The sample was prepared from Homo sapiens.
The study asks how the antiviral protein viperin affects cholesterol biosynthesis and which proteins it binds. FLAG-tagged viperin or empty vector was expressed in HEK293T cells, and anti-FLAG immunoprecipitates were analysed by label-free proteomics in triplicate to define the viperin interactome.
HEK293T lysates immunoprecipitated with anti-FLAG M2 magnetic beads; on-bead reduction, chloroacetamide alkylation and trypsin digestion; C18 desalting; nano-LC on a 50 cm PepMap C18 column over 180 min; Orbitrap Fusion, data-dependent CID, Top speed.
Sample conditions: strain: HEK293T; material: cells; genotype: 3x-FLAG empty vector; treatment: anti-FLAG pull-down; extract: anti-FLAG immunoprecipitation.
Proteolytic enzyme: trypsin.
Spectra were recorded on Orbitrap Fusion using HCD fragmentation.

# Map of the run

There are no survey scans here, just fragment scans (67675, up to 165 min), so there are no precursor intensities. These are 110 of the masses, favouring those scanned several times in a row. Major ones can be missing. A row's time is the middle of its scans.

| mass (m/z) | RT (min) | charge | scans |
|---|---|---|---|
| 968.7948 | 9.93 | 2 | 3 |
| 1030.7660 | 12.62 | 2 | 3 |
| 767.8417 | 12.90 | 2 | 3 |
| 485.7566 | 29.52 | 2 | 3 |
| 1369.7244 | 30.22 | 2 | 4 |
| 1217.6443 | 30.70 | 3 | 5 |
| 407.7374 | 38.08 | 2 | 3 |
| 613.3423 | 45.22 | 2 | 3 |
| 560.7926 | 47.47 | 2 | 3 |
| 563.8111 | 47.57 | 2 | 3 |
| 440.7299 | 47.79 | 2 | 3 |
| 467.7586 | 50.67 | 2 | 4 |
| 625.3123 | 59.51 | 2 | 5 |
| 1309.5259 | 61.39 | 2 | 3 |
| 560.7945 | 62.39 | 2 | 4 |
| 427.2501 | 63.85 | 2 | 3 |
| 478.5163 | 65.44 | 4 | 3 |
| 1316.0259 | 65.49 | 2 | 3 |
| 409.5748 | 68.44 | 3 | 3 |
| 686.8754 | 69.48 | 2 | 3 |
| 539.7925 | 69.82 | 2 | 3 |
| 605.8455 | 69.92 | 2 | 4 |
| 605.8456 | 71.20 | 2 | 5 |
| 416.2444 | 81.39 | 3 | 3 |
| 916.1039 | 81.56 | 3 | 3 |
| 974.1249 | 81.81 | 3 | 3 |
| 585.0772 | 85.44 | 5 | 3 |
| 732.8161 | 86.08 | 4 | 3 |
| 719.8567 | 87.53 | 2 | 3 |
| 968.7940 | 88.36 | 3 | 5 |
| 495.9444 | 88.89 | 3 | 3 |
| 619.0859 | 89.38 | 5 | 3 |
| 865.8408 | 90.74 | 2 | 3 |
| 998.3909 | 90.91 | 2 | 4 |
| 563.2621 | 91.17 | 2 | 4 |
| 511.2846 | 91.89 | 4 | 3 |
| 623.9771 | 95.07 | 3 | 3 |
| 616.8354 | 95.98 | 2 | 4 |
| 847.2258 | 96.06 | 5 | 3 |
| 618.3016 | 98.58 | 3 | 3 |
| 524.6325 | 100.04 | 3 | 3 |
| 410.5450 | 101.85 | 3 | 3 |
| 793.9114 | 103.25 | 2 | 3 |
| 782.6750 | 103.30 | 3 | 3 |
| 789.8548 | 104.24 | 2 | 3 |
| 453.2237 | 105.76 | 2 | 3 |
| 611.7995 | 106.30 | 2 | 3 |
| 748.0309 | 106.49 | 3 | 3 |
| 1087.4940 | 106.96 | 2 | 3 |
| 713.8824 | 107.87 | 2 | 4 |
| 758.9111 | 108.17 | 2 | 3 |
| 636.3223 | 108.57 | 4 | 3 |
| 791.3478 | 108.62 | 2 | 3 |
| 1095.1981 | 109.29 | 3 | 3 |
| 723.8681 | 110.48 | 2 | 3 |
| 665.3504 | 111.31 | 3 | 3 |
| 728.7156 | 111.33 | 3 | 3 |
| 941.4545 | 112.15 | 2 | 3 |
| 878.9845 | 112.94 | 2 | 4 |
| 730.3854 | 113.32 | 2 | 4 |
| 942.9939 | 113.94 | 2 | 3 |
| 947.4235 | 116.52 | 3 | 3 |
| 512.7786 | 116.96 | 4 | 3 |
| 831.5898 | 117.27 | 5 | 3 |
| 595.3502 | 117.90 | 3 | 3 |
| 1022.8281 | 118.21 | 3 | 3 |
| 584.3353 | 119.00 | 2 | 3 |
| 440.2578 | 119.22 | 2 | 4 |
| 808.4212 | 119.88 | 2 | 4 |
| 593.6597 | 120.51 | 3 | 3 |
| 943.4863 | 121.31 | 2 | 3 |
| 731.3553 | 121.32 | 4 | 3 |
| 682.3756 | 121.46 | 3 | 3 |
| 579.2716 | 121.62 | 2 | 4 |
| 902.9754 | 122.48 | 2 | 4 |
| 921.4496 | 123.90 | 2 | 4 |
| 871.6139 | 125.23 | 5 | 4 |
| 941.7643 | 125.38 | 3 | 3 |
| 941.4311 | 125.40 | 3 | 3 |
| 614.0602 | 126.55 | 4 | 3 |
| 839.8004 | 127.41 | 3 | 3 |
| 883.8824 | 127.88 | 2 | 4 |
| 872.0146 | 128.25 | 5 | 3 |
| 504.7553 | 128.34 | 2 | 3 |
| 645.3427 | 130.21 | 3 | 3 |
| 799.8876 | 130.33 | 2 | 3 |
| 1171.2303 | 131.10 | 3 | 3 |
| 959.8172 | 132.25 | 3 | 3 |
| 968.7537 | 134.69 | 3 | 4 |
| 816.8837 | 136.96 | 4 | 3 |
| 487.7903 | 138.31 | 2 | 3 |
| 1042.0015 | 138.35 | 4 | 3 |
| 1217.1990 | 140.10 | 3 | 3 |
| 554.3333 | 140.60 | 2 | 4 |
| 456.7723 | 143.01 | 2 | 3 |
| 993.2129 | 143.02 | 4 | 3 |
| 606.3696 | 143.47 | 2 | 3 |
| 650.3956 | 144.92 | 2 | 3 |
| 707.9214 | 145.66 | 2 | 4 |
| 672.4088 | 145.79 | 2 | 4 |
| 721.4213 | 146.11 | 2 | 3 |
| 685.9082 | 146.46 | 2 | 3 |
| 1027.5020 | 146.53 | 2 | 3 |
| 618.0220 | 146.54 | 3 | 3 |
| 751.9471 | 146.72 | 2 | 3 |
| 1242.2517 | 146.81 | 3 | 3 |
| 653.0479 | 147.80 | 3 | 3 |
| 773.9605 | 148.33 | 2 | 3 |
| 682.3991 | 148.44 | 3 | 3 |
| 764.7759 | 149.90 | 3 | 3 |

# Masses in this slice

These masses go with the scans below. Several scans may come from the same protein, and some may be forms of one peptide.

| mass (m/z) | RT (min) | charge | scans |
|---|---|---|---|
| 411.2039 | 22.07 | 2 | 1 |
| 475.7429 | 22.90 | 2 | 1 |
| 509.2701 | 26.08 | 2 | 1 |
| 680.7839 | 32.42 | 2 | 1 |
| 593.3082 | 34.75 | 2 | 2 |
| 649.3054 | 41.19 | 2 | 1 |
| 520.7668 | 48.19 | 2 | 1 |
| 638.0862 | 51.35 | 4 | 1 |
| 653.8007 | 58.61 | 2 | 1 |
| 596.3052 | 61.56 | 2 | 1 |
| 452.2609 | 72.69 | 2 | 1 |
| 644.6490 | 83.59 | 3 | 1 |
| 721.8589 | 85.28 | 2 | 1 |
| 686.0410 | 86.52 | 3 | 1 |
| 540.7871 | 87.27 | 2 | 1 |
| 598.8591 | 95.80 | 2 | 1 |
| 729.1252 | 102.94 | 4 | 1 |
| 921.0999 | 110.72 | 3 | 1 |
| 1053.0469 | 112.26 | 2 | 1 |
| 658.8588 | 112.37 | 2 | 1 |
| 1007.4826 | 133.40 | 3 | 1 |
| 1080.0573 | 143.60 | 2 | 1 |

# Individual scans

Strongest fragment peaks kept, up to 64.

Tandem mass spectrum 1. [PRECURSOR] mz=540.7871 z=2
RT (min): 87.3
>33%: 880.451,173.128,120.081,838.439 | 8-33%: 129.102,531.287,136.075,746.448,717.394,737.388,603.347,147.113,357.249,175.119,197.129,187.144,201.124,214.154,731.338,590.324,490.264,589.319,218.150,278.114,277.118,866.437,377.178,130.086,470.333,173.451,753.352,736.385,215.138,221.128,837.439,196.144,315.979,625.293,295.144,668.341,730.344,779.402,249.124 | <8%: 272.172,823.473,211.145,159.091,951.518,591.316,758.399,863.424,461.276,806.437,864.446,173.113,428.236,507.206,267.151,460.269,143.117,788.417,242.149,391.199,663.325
Leading candidate: TVYNLLSDR
P(correct): 99%
Other candidates: -
Peak labels:
* 136.075 = Imm-Y
* 173.128 = a2
* 175.119 = y1
* 201.124 = b2
* 377.178 = y3
* 391.199 = YNL internal
* 490.264 = y4
* 591.316 = b5
* 603.347 = y5
* 717.394 = y6
* 863.424 = y7-NH3
* 880.451 = y7

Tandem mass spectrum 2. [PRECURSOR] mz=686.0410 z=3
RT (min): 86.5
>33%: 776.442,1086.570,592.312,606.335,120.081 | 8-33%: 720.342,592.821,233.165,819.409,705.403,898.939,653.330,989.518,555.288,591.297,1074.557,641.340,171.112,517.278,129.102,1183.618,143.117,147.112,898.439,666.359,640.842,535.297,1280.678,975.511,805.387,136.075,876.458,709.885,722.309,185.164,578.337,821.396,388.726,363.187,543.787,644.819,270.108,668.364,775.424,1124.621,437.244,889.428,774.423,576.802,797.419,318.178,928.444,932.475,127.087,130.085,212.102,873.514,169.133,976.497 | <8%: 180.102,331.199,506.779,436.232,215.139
Leading candidate: AVVAQHVAPPPGIVEIDSEK
P(correct): 99%
Other candidates: -
Peak labels:
* 129.102 = y1-H2O
* 130.085 = y1-NH3
* 143.117 = a2
* 147.112 = y1
* 171.112 = b2
* 363.187 = y3
* 388.726 = b8^2
* 436.232 = VAQH internal
* 437.244 = b9^2
* 543.787 = y10^2
* 578.337 = a6
* 591.297 = y5
* 592.312 = y11^2
* 606.335 = b6
* 640.842 = y12^2
* 641.340 = y12^2 isotope
* 705.403 = b7
* 720.342 = y6
* 776.442 = b8
* 819.409 = y7
* 989.518 = y9
* 1086.570 = y10
* 1124.621 = b12
* 1183.618 = y11
* 1280.678 = y12

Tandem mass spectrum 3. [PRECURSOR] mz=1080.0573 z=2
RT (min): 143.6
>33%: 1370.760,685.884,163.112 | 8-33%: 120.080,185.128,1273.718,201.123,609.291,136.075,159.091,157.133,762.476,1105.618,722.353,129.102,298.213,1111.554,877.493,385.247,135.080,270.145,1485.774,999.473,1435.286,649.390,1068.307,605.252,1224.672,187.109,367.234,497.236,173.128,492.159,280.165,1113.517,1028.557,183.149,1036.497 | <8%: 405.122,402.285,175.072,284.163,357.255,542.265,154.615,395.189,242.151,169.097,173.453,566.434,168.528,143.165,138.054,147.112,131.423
Leading candidate: ALLSSSDDPPAEVDIFELLK
P(correct): 99%
Other candidates: -
Peak labels:
* 120.080 = Imm-F
* 129.102 = y1-H2O
* 147.112 = y1
* 157.133 = a2
* 169.097 = PA internal
* 173.128 = LS-CO internal
* 175.072 = SS internal
* 185.128 = b2
* 201.123 = LS internal
* 298.213 = b3
* 367.234 = b4-H2O
* 385.247 = b4
* 405.122 = SSDD internal
* 609.291 = PPAEVD internal
* 649.390 = y5
* 685.884 = y12^2
* 762.476 = y6
* 877.493 = y7
* 1036.497 = b11-H2O
* 1105.618 = y9
* 1273.718 = y11
* 1370.760 = y12
* 1485.774 = y13

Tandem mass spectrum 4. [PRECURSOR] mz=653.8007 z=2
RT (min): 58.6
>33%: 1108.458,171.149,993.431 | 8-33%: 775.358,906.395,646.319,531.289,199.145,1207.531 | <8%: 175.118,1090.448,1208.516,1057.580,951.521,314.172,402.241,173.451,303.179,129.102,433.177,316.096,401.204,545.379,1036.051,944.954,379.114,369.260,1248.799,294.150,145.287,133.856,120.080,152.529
Leading candidate: VVDSMEDEVQR
P(correct): 99%
Other candidates: -
Peak labels:
* 171.149 = a2
* 175.118 = y1
* 199.145 = b2
* 303.179 = y2
* 314.172 = b3
* 401.204 = b4
* 402.241 = y3
* 433.177 = VDSM internal
* 531.289 = y4
* 646.319 = y5
* 775.358 = y6
* 906.395 = y7
* 993.431 = y8
* 1090.448 = y9-H2O
* 1108.458 = y9
* 1207.531 = y10

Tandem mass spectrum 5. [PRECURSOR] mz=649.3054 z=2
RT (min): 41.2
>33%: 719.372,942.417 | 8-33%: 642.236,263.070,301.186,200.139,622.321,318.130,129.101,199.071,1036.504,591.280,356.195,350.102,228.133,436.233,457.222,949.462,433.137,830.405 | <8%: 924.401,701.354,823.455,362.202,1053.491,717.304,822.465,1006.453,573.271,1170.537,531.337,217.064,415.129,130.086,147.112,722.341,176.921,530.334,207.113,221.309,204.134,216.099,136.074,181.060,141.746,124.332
Leading candidate: NLQPQGDEDPGK
P(correct): 99%
Other candidates: -
Peak labels:
* 129.101 = y1-H2O
* 130.086 = y1-NH3
* 147.112 = y1
* 200.139 = a2
* 204.134 = y2
* 228.133 = b2
* 301.186 = y3
* 356.195 = b3
* 642.236 = PQGDED internal
* 717.304 = y7
* 924.401 = y9-H2O
* 942.417 = y9
Another precursor seems to contribute: M[Oxidation]DSTEPPYSQK (2+), giving b2 263.070, b3 350.102, y3 362.202, y5 622.321, y6 719.372, y8 949.462

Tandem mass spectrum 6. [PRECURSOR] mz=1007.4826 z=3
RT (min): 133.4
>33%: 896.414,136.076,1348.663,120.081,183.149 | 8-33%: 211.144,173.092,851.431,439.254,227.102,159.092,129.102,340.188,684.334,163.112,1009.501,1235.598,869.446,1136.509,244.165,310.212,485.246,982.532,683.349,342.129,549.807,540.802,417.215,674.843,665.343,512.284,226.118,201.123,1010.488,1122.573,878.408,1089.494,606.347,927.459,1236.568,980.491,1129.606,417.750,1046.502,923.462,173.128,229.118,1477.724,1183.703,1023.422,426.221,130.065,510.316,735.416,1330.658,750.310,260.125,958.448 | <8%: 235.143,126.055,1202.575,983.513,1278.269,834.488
Leading candidate: not identified

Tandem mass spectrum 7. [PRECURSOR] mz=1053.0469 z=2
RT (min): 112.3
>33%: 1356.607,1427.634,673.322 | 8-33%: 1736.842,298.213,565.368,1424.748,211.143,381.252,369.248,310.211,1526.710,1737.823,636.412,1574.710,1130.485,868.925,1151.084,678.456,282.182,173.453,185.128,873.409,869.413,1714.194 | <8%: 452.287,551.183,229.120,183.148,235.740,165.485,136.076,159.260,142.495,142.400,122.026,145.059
Leading candidate: ALLAPLVAPEAGEAEPGSQER
P(correct): 90%
Other candidates: -
Peak labels:
* 145.059 = GS internal
* 183.148 = PL-CO internal
* 185.128 = b2
* 211.143 = PL internal
* 282.182 = LAP internal
* 298.213 = b3
* 310.211 = PLV internal
* 369.248 = b4
* 381.252 = APLV internal
* 673.322 = y6
* 678.456 = b7
* 868.925 = y17^2
* 873.409 = y8
* 1356.607 = y13
* 1427.634 = y14
* 1526.710 = y15
* 1736.842 = y17

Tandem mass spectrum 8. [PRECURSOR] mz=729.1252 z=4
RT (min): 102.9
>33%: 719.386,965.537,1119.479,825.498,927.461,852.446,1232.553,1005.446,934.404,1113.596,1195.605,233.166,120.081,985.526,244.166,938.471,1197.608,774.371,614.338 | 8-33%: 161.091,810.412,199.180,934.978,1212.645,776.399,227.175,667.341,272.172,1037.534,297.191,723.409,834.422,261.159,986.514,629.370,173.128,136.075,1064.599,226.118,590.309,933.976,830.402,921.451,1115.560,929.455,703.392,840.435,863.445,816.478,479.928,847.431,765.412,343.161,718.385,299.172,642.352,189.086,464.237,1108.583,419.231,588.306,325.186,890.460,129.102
Leading candidate: TSTTN[Deamidated]GGILTVSIDNPGAVQC[Carbamidomethyl]PVTQKPR isolated at M+1
P(correct): 90%
Other candidates: -
Peak labels:
* 161.091 = a2
* 189.086 = b2
* 226.118 = PGA internal
* 272.172 = y2
* 299.172 = AVQ internal
* 325.186 = PGAV internal
* 343.161 = IDN internal
* 479.928 = y13^3
* 629.370 = y5
* 642.352 = y11^2
* 719.386 = y13^2
* 776.399 = y14^2
* 825.498 = y7
* 890.460 = y16^2
* 929.455 = b10-H2O
* 933.976 = y17^2
* 985.526 = y8
* 1113.596 = y9
* 1115.560 = b12-H2O
* 1195.605 = y10-NH3
* 1212.645 = y10

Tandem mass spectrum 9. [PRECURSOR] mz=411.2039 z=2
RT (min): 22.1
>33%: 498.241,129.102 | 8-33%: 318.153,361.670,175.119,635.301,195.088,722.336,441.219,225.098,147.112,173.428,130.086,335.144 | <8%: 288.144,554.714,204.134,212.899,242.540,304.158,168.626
Leading candidate: VSHGHER
P(correct): 99%
Other candidates: -
Peak labels:
* 175.119 = y1
* 195.088 = HG internal
* 225.098 = SH internal
* 304.158 = y2
* 318.153 = y5^2
* 361.670 = y6^2
* 441.219 = y3
* 498.241 = y4
* 635.301 = y5
* 722.336 = y6

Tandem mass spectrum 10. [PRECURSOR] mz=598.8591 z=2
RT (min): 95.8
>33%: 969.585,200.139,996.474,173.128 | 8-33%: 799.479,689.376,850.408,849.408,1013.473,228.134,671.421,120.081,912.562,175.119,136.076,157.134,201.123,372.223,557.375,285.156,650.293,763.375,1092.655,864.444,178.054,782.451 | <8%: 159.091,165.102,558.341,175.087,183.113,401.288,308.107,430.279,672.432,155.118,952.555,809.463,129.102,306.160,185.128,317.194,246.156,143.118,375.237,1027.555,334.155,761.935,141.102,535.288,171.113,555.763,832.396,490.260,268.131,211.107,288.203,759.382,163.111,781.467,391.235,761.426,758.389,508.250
Leading candidate: NIGLQNGVLLR
P(correct): 99%
Other candidates: -
Peak labels:
* 143.118 = IG-CO internal
* 171.113 = IG internal
* 175.119 = y1
* 200.139 = a2
* 211.107 = b2-NH3
* 228.134 = b2
* 268.131 = b3-NH3
* 285.156 = b3
* 288.203 = y2
* 401.288 = y3
* 557.375 = y5
* 671.421 = y6
* 782.451 = y7-NH3
* 799.479 = y7
* 912.562 = y8
* 952.555 = y9-NH3
* 969.585 = y9

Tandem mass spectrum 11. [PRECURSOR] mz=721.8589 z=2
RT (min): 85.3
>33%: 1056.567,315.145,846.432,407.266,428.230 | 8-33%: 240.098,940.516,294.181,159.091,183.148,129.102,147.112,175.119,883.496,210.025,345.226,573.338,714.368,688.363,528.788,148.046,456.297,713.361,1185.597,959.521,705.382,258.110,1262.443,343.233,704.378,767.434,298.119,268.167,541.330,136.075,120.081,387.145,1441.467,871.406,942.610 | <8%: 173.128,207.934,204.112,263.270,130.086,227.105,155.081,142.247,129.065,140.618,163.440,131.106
Leading candidate: EQEPIGTDLDAVR
P(correct): 99%
Other candidates: -
Peak labels:
* 175.119 = y1
* 240.098 = b2-H2O
* 258.110 = b2
* 268.167 = PIG internal
* 345.226 = y3
* 387.145 = b3
* 528.788 = y10^2
* 573.338 = y5
* 688.363 = y6
* 846.432 = y8
* 959.521 = y9
* 1056.567 = y10
* 1185.597 = y11

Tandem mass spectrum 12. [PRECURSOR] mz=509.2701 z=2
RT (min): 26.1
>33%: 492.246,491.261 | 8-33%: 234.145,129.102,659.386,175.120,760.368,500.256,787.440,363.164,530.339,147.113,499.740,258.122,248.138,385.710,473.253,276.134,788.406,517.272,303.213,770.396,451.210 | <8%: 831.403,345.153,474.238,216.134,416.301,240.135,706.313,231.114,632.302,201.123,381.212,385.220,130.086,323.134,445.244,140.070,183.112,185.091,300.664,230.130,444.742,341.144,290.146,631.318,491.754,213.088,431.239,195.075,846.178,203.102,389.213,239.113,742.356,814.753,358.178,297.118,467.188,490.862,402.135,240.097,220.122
Leading candidate: ETQENIKR
P(correct): 99%
Other candidates: -
Peak labels:
* 175.120 = y1
* 203.102 = a2
* 213.088 = b2-H2O
* 303.213 = y2
* 341.144 = b3-H2O
* 385.220 = y6-H2O^2
* 385.710 = y6-NH3^2
* 416.301 = y3
* 444.742 = y7^2
* 500.256 = p-H2O^2
* 530.339 = y4
* 659.386 = y5
* 787.440 = y6

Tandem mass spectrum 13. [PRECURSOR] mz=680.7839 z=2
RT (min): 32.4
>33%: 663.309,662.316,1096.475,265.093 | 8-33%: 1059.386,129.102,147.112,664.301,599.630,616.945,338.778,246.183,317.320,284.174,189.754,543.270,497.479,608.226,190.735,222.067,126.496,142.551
Leading candidate: no reliable match

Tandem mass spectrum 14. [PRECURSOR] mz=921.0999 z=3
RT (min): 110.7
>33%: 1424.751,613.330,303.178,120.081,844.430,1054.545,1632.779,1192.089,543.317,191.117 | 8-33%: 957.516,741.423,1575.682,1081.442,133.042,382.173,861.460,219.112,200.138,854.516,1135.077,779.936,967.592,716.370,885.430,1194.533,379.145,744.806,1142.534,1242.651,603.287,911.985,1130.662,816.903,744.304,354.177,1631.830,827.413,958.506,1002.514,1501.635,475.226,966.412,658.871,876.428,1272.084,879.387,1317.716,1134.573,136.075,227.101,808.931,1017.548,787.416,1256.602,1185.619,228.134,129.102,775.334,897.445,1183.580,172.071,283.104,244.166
Leading candidate: unassigned

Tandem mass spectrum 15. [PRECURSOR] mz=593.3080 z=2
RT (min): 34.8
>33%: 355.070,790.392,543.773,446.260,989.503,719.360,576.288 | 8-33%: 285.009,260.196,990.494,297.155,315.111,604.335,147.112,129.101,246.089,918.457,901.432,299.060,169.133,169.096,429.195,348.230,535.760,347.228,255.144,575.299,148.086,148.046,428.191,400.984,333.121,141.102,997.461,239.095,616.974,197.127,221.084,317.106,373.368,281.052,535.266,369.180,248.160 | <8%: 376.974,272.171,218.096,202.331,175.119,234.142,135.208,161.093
Leading candidate: VPAQAN[Deamidated]GTPTTK
P(correct): 99%
Other candidates: -
Peak labels:
* 129.101 = y1-H2O
* 147.112 = y1
* 169.133 = a2
* 197.127 = b2
* 248.160 = y2
* 297.155 = PAQ internal
* 446.260 = y4
* 535.266 = y11-NH3^2
* 543.773 = y11^2
* 604.335 = y6
* 719.360 = y7
* 790.392 = y8
* 901.432 = y9-NH3
* 918.457 = y9
* 989.503 = y10

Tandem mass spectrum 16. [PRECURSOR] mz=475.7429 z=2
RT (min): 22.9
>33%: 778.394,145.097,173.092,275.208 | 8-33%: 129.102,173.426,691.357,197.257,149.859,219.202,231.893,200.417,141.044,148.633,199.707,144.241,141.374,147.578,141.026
Leading candidate: TASTEADKK
P(correct): 90%
Other candidates: -
Peak labels:
* 129.102 = y1-H2O
* 145.097 = a2
* 173.092 = b2
* 275.208 = y2
* 691.357 = y6
* 778.394 = y7

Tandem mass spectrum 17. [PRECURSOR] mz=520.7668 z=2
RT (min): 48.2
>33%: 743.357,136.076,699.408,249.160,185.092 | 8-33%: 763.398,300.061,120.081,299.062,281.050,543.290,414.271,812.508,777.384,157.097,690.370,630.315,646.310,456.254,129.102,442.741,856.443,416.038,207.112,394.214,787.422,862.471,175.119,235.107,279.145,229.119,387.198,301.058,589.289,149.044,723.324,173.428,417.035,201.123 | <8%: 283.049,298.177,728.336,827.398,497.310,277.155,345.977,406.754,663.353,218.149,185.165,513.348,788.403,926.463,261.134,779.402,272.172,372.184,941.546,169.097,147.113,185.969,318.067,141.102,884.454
Leading candidate: SPLPGPSEEK
P(correct): 99%
Other candidates: -
Peak labels:
* 129.102 = y1-H2O
* 147.113 = y1
* 157.097 = a2
* 185.092 = b2
* 298.177 = b3
* 372.184 = y7^2
* 589.289 = y5
* 646.310 = y6
* 743.357 = y7
* 856.443 = y8

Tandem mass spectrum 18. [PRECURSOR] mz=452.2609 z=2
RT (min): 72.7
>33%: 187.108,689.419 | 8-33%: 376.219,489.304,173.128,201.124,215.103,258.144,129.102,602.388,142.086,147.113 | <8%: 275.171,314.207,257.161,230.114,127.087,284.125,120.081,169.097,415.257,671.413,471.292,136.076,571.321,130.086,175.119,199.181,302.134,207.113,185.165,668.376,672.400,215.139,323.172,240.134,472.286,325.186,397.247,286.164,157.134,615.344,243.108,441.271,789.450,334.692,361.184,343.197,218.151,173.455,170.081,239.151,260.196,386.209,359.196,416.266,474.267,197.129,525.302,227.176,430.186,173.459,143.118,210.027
Leading candidate: DVSLLTQK
P(correct): 99%
Other candidates: -
Peak labels:
* 129.102 = y1-H2O
* 130.086 = y1-NH3
* 147.113 = y1
* 173.128 = SL-CO internal
* 187.108 = a2
* 197.129 = LT-H2O internal
* 199.181 = LL-CO internal
* 201.124 = SL internal
* 215.103 = b2
* 215.139 = LT internal
* 227.176 = LL internal
* 230.114 = TQ internal
* 257.161 = y2-H2O
* 258.144 = y2-NH3
* 275.171 = y2
* 284.125 = b3-H2O
* 302.134 = b3
* 314.207 = SLL internal
* 325.186 = LTQ-H2O internal
* 343.197 = LTQ internal
* 359.196 = y3-NH3
* 376.219 = y3
* 415.257 = SLLT internal
* 471.292 = y4-H2O
* 489.304 = y4
* 602.388 = y5
* 671.413 = y6-H2O
* 689.419 = y6

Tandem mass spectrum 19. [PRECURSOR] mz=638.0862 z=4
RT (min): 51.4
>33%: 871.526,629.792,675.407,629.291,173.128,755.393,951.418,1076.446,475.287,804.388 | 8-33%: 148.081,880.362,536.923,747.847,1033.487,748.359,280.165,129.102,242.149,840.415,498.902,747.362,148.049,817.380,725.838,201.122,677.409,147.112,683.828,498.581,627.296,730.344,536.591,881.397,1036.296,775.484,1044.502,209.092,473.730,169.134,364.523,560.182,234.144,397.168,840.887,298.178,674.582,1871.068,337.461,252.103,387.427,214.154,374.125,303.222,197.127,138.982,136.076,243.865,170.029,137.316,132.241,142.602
Leading candidate: IPQNPSPHTHQQQNAPVTVIQSK
P(correct): 90%
Other candidates: -
Peak labels:
* 129.102 = y1-H2O
* 147.112 = y1
* 234.144 = y2
* 280.165 = PVT-H2O internal
* 298.178 = PVT internal
* 475.287 = y4
* 498.581 = b13^3
* 536.591 = b14^3
* 536.923 = b14^3 isotope
* 675.407 = y6
* 747.362 = b13^2
* 804.388 = b14^2
* 871.526 = y8

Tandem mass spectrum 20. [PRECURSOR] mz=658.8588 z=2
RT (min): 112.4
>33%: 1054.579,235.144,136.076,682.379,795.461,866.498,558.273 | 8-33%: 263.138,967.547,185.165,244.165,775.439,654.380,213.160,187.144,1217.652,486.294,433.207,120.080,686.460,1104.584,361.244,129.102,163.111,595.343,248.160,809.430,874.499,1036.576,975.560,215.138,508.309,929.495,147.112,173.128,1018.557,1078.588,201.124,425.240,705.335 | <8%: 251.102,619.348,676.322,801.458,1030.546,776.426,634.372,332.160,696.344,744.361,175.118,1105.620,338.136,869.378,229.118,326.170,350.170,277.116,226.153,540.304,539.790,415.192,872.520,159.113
Leading candidate: VYSTALSSFLTK
P(correct): 99%
Other candidates: -
Peak labels:
* 120.080 = Imm-F
* 129.102 = y1-H2O
* 136.076 = Imm-Y
* 147.112 = y1
* 173.128 = LS-CO internal
* 187.144 = LT-CO internal
* 201.124 = LS internal
* 215.138 = LT internal
* 235.144 = a2
* 248.160 = y2
* 251.102 = YS internal
* 263.138 = b2
* 332.160 = b3-H2O
* 350.170 = b3
* 361.244 = y3
* 425.240 = y8-NH3^2
* 433.207 = b4-H2O
* 508.309 = y4
* 595.343 = y5
* 682.379 = y6
* 795.461 = y7
* 866.498 = y8
* 967.547 = y9
* 1036.576 = y10-H2O
* 1054.579 = y10
* 1217.652 = y11

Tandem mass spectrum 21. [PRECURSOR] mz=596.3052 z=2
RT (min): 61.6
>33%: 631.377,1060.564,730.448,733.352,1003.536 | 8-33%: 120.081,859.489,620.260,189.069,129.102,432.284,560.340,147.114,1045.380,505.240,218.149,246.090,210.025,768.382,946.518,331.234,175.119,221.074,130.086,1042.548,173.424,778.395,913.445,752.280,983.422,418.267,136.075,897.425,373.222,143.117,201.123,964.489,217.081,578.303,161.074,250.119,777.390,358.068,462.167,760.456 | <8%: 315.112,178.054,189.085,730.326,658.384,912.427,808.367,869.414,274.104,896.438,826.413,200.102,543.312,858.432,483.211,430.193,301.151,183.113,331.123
Leading candidate: MGGSEVAQTLAK
P(correct): 99%
Other candidates: -
Peak labels:
* 129.102 = y1-H2O
* 130.086 = y1-NH3
* 147.114 = y1
* 161.074 = a2
* 189.069 = b2
* 189.085 = SE-CO internal
* 200.102 = AQ internal
* 201.123 = y2-NH3
* 217.081 = SE internal
* 218.149 = y2
* 246.090 = b3
* 274.104 = GSE internal
* 301.151 = AQT internal
* 315.112 = b4-H2O
* 331.123 = GGSE internal
* 331.234 = y3
* 432.284 = y4
* 462.167 = b5
* 543.312 = y5-NH3
* 560.340 = y5
* 631.377 = y6
* 730.448 = y7
* 859.489 = y8
* 946.518 = y9
* 1003.536 = y10
* 1042.548 = y11-H2O
* 1060.564 = y11

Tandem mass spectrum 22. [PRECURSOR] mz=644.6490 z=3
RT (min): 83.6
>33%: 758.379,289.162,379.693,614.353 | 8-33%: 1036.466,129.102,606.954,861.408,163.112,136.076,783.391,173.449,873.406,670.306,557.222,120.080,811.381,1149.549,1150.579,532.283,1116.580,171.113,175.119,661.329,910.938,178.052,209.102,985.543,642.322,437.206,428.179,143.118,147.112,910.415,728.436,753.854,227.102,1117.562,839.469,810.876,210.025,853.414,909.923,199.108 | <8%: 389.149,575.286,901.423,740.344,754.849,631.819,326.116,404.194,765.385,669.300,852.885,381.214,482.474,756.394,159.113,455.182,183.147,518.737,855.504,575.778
Leading candidate: IPTNDELLYDPEKDNR
P(correct): 99%
Other candidates: -
Peak labels:
* 136.076 = Imm-Y
* 171.113 = PT-CO internal
* 175.119 = y1
* 183.147 = a2
* 199.108 = PT internal
* 227.102 = PE internal
* 289.162 = y2
* 379.693 = y6^2
* 404.194 = y3
* 428.179 = PTND internal
* 437.206 = y7^2
* 518.737 = y8^2
* 532.283 = y4
* 557.222 = PTNDE internal
* 575.286 = y9^2
* 606.954 = y15^3
* 631.819 = y10^2
* 661.329 = y5
* 670.306 = b6
* 753.854 = y12^2
* 758.379 = y6
* 765.385 = b7-H2O
* 783.391 = b7
* 810.876 = y13^2
* 852.885 = y14-NH3^2
* 861.408 = y14^2
* 873.406 = y7
* 901.423 = y15-NH3^2
* 909.923 = y15^2
* 1036.466 = y8
* 1149.549 = y9

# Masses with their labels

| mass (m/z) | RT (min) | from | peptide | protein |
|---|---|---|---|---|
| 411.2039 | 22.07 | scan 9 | VSHGHER | ELOA |
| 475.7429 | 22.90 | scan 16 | TASTEADKK | THOP1 |
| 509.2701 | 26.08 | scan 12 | ETQENIKR | THOP1 |
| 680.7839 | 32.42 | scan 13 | unknown | - |
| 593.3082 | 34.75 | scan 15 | VPAQAN[Deamidated]GTPTTK | MYBBP1A |
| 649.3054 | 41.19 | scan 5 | NLQPQGDEDPGK | TBC1D9B |
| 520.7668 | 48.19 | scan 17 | SPLPGPSEEK | CHAF1B |
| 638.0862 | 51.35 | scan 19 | IPQNPSPHTHQQQNAPVTVIQSK | ARID2 |
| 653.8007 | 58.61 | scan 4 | VVDSMEDEVQR | FARSA |
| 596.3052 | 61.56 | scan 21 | MGGSEVAQTLAK | RNPEP |
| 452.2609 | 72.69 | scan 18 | DVSLLTQK | CMBL |
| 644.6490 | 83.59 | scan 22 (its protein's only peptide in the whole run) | IPTNDELLYDPEKDNR | EAPP (rests on one peptide) |
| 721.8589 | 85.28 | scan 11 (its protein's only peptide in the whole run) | EQEPIGTDLDAVR | MYBL2 (rests on one peptide) |
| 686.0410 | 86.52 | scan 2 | AVVAQHVAPPPGIVEIDSEK | ARID2 |
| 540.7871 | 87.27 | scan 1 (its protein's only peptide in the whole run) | TVYNLLSDR | RAD18 (rests on one peptide) |
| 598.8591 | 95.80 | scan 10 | NIGLQNGVLLR | SF3B3 |
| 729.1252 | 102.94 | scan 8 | TSTTN[Deamidated]GGILTVSIDNPGAVQC[Carbamidomethyl]PVTQKPR isolated at M+1 | FYTTD1 |
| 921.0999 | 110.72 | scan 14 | unknown | - |
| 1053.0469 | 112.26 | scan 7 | ALLAPLVAPEAGEAEPGSQER | KLC2 |
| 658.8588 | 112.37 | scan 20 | VYSTALSSFLTK | MYBBP1A |
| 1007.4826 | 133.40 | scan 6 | unknown | - |
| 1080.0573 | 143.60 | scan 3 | ALLSSSDDPPAEVDIFELLK | TBC1D9B |

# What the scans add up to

- Scans 2 and 19: 2 peptides of AT-rich interactive domain-containing protein 2 (ARID2, Q68CP9). These scans cover residues 503-522 and 684-706 of its 1835 residues.
- Scans 3 and 5: 2 peptides of TBC1 domain family member 9B (TBC1D9B, Q66K14). These scans cover residues 125-136 and 749-768 of its 1250 residues.
- Scans 12 and 16: 2 peptides of Thimet oligopeptidase (THOP1, P52888). These scans cover residues 96-104 and 159-166 of its 689 residues.
- Scans 15 and 20: 2 peptides of Myb-binding protein 1A (MYBBP1A, Q9BQG0). These scans cover residues 977-988 and 1220-1231 of its 1328 residues.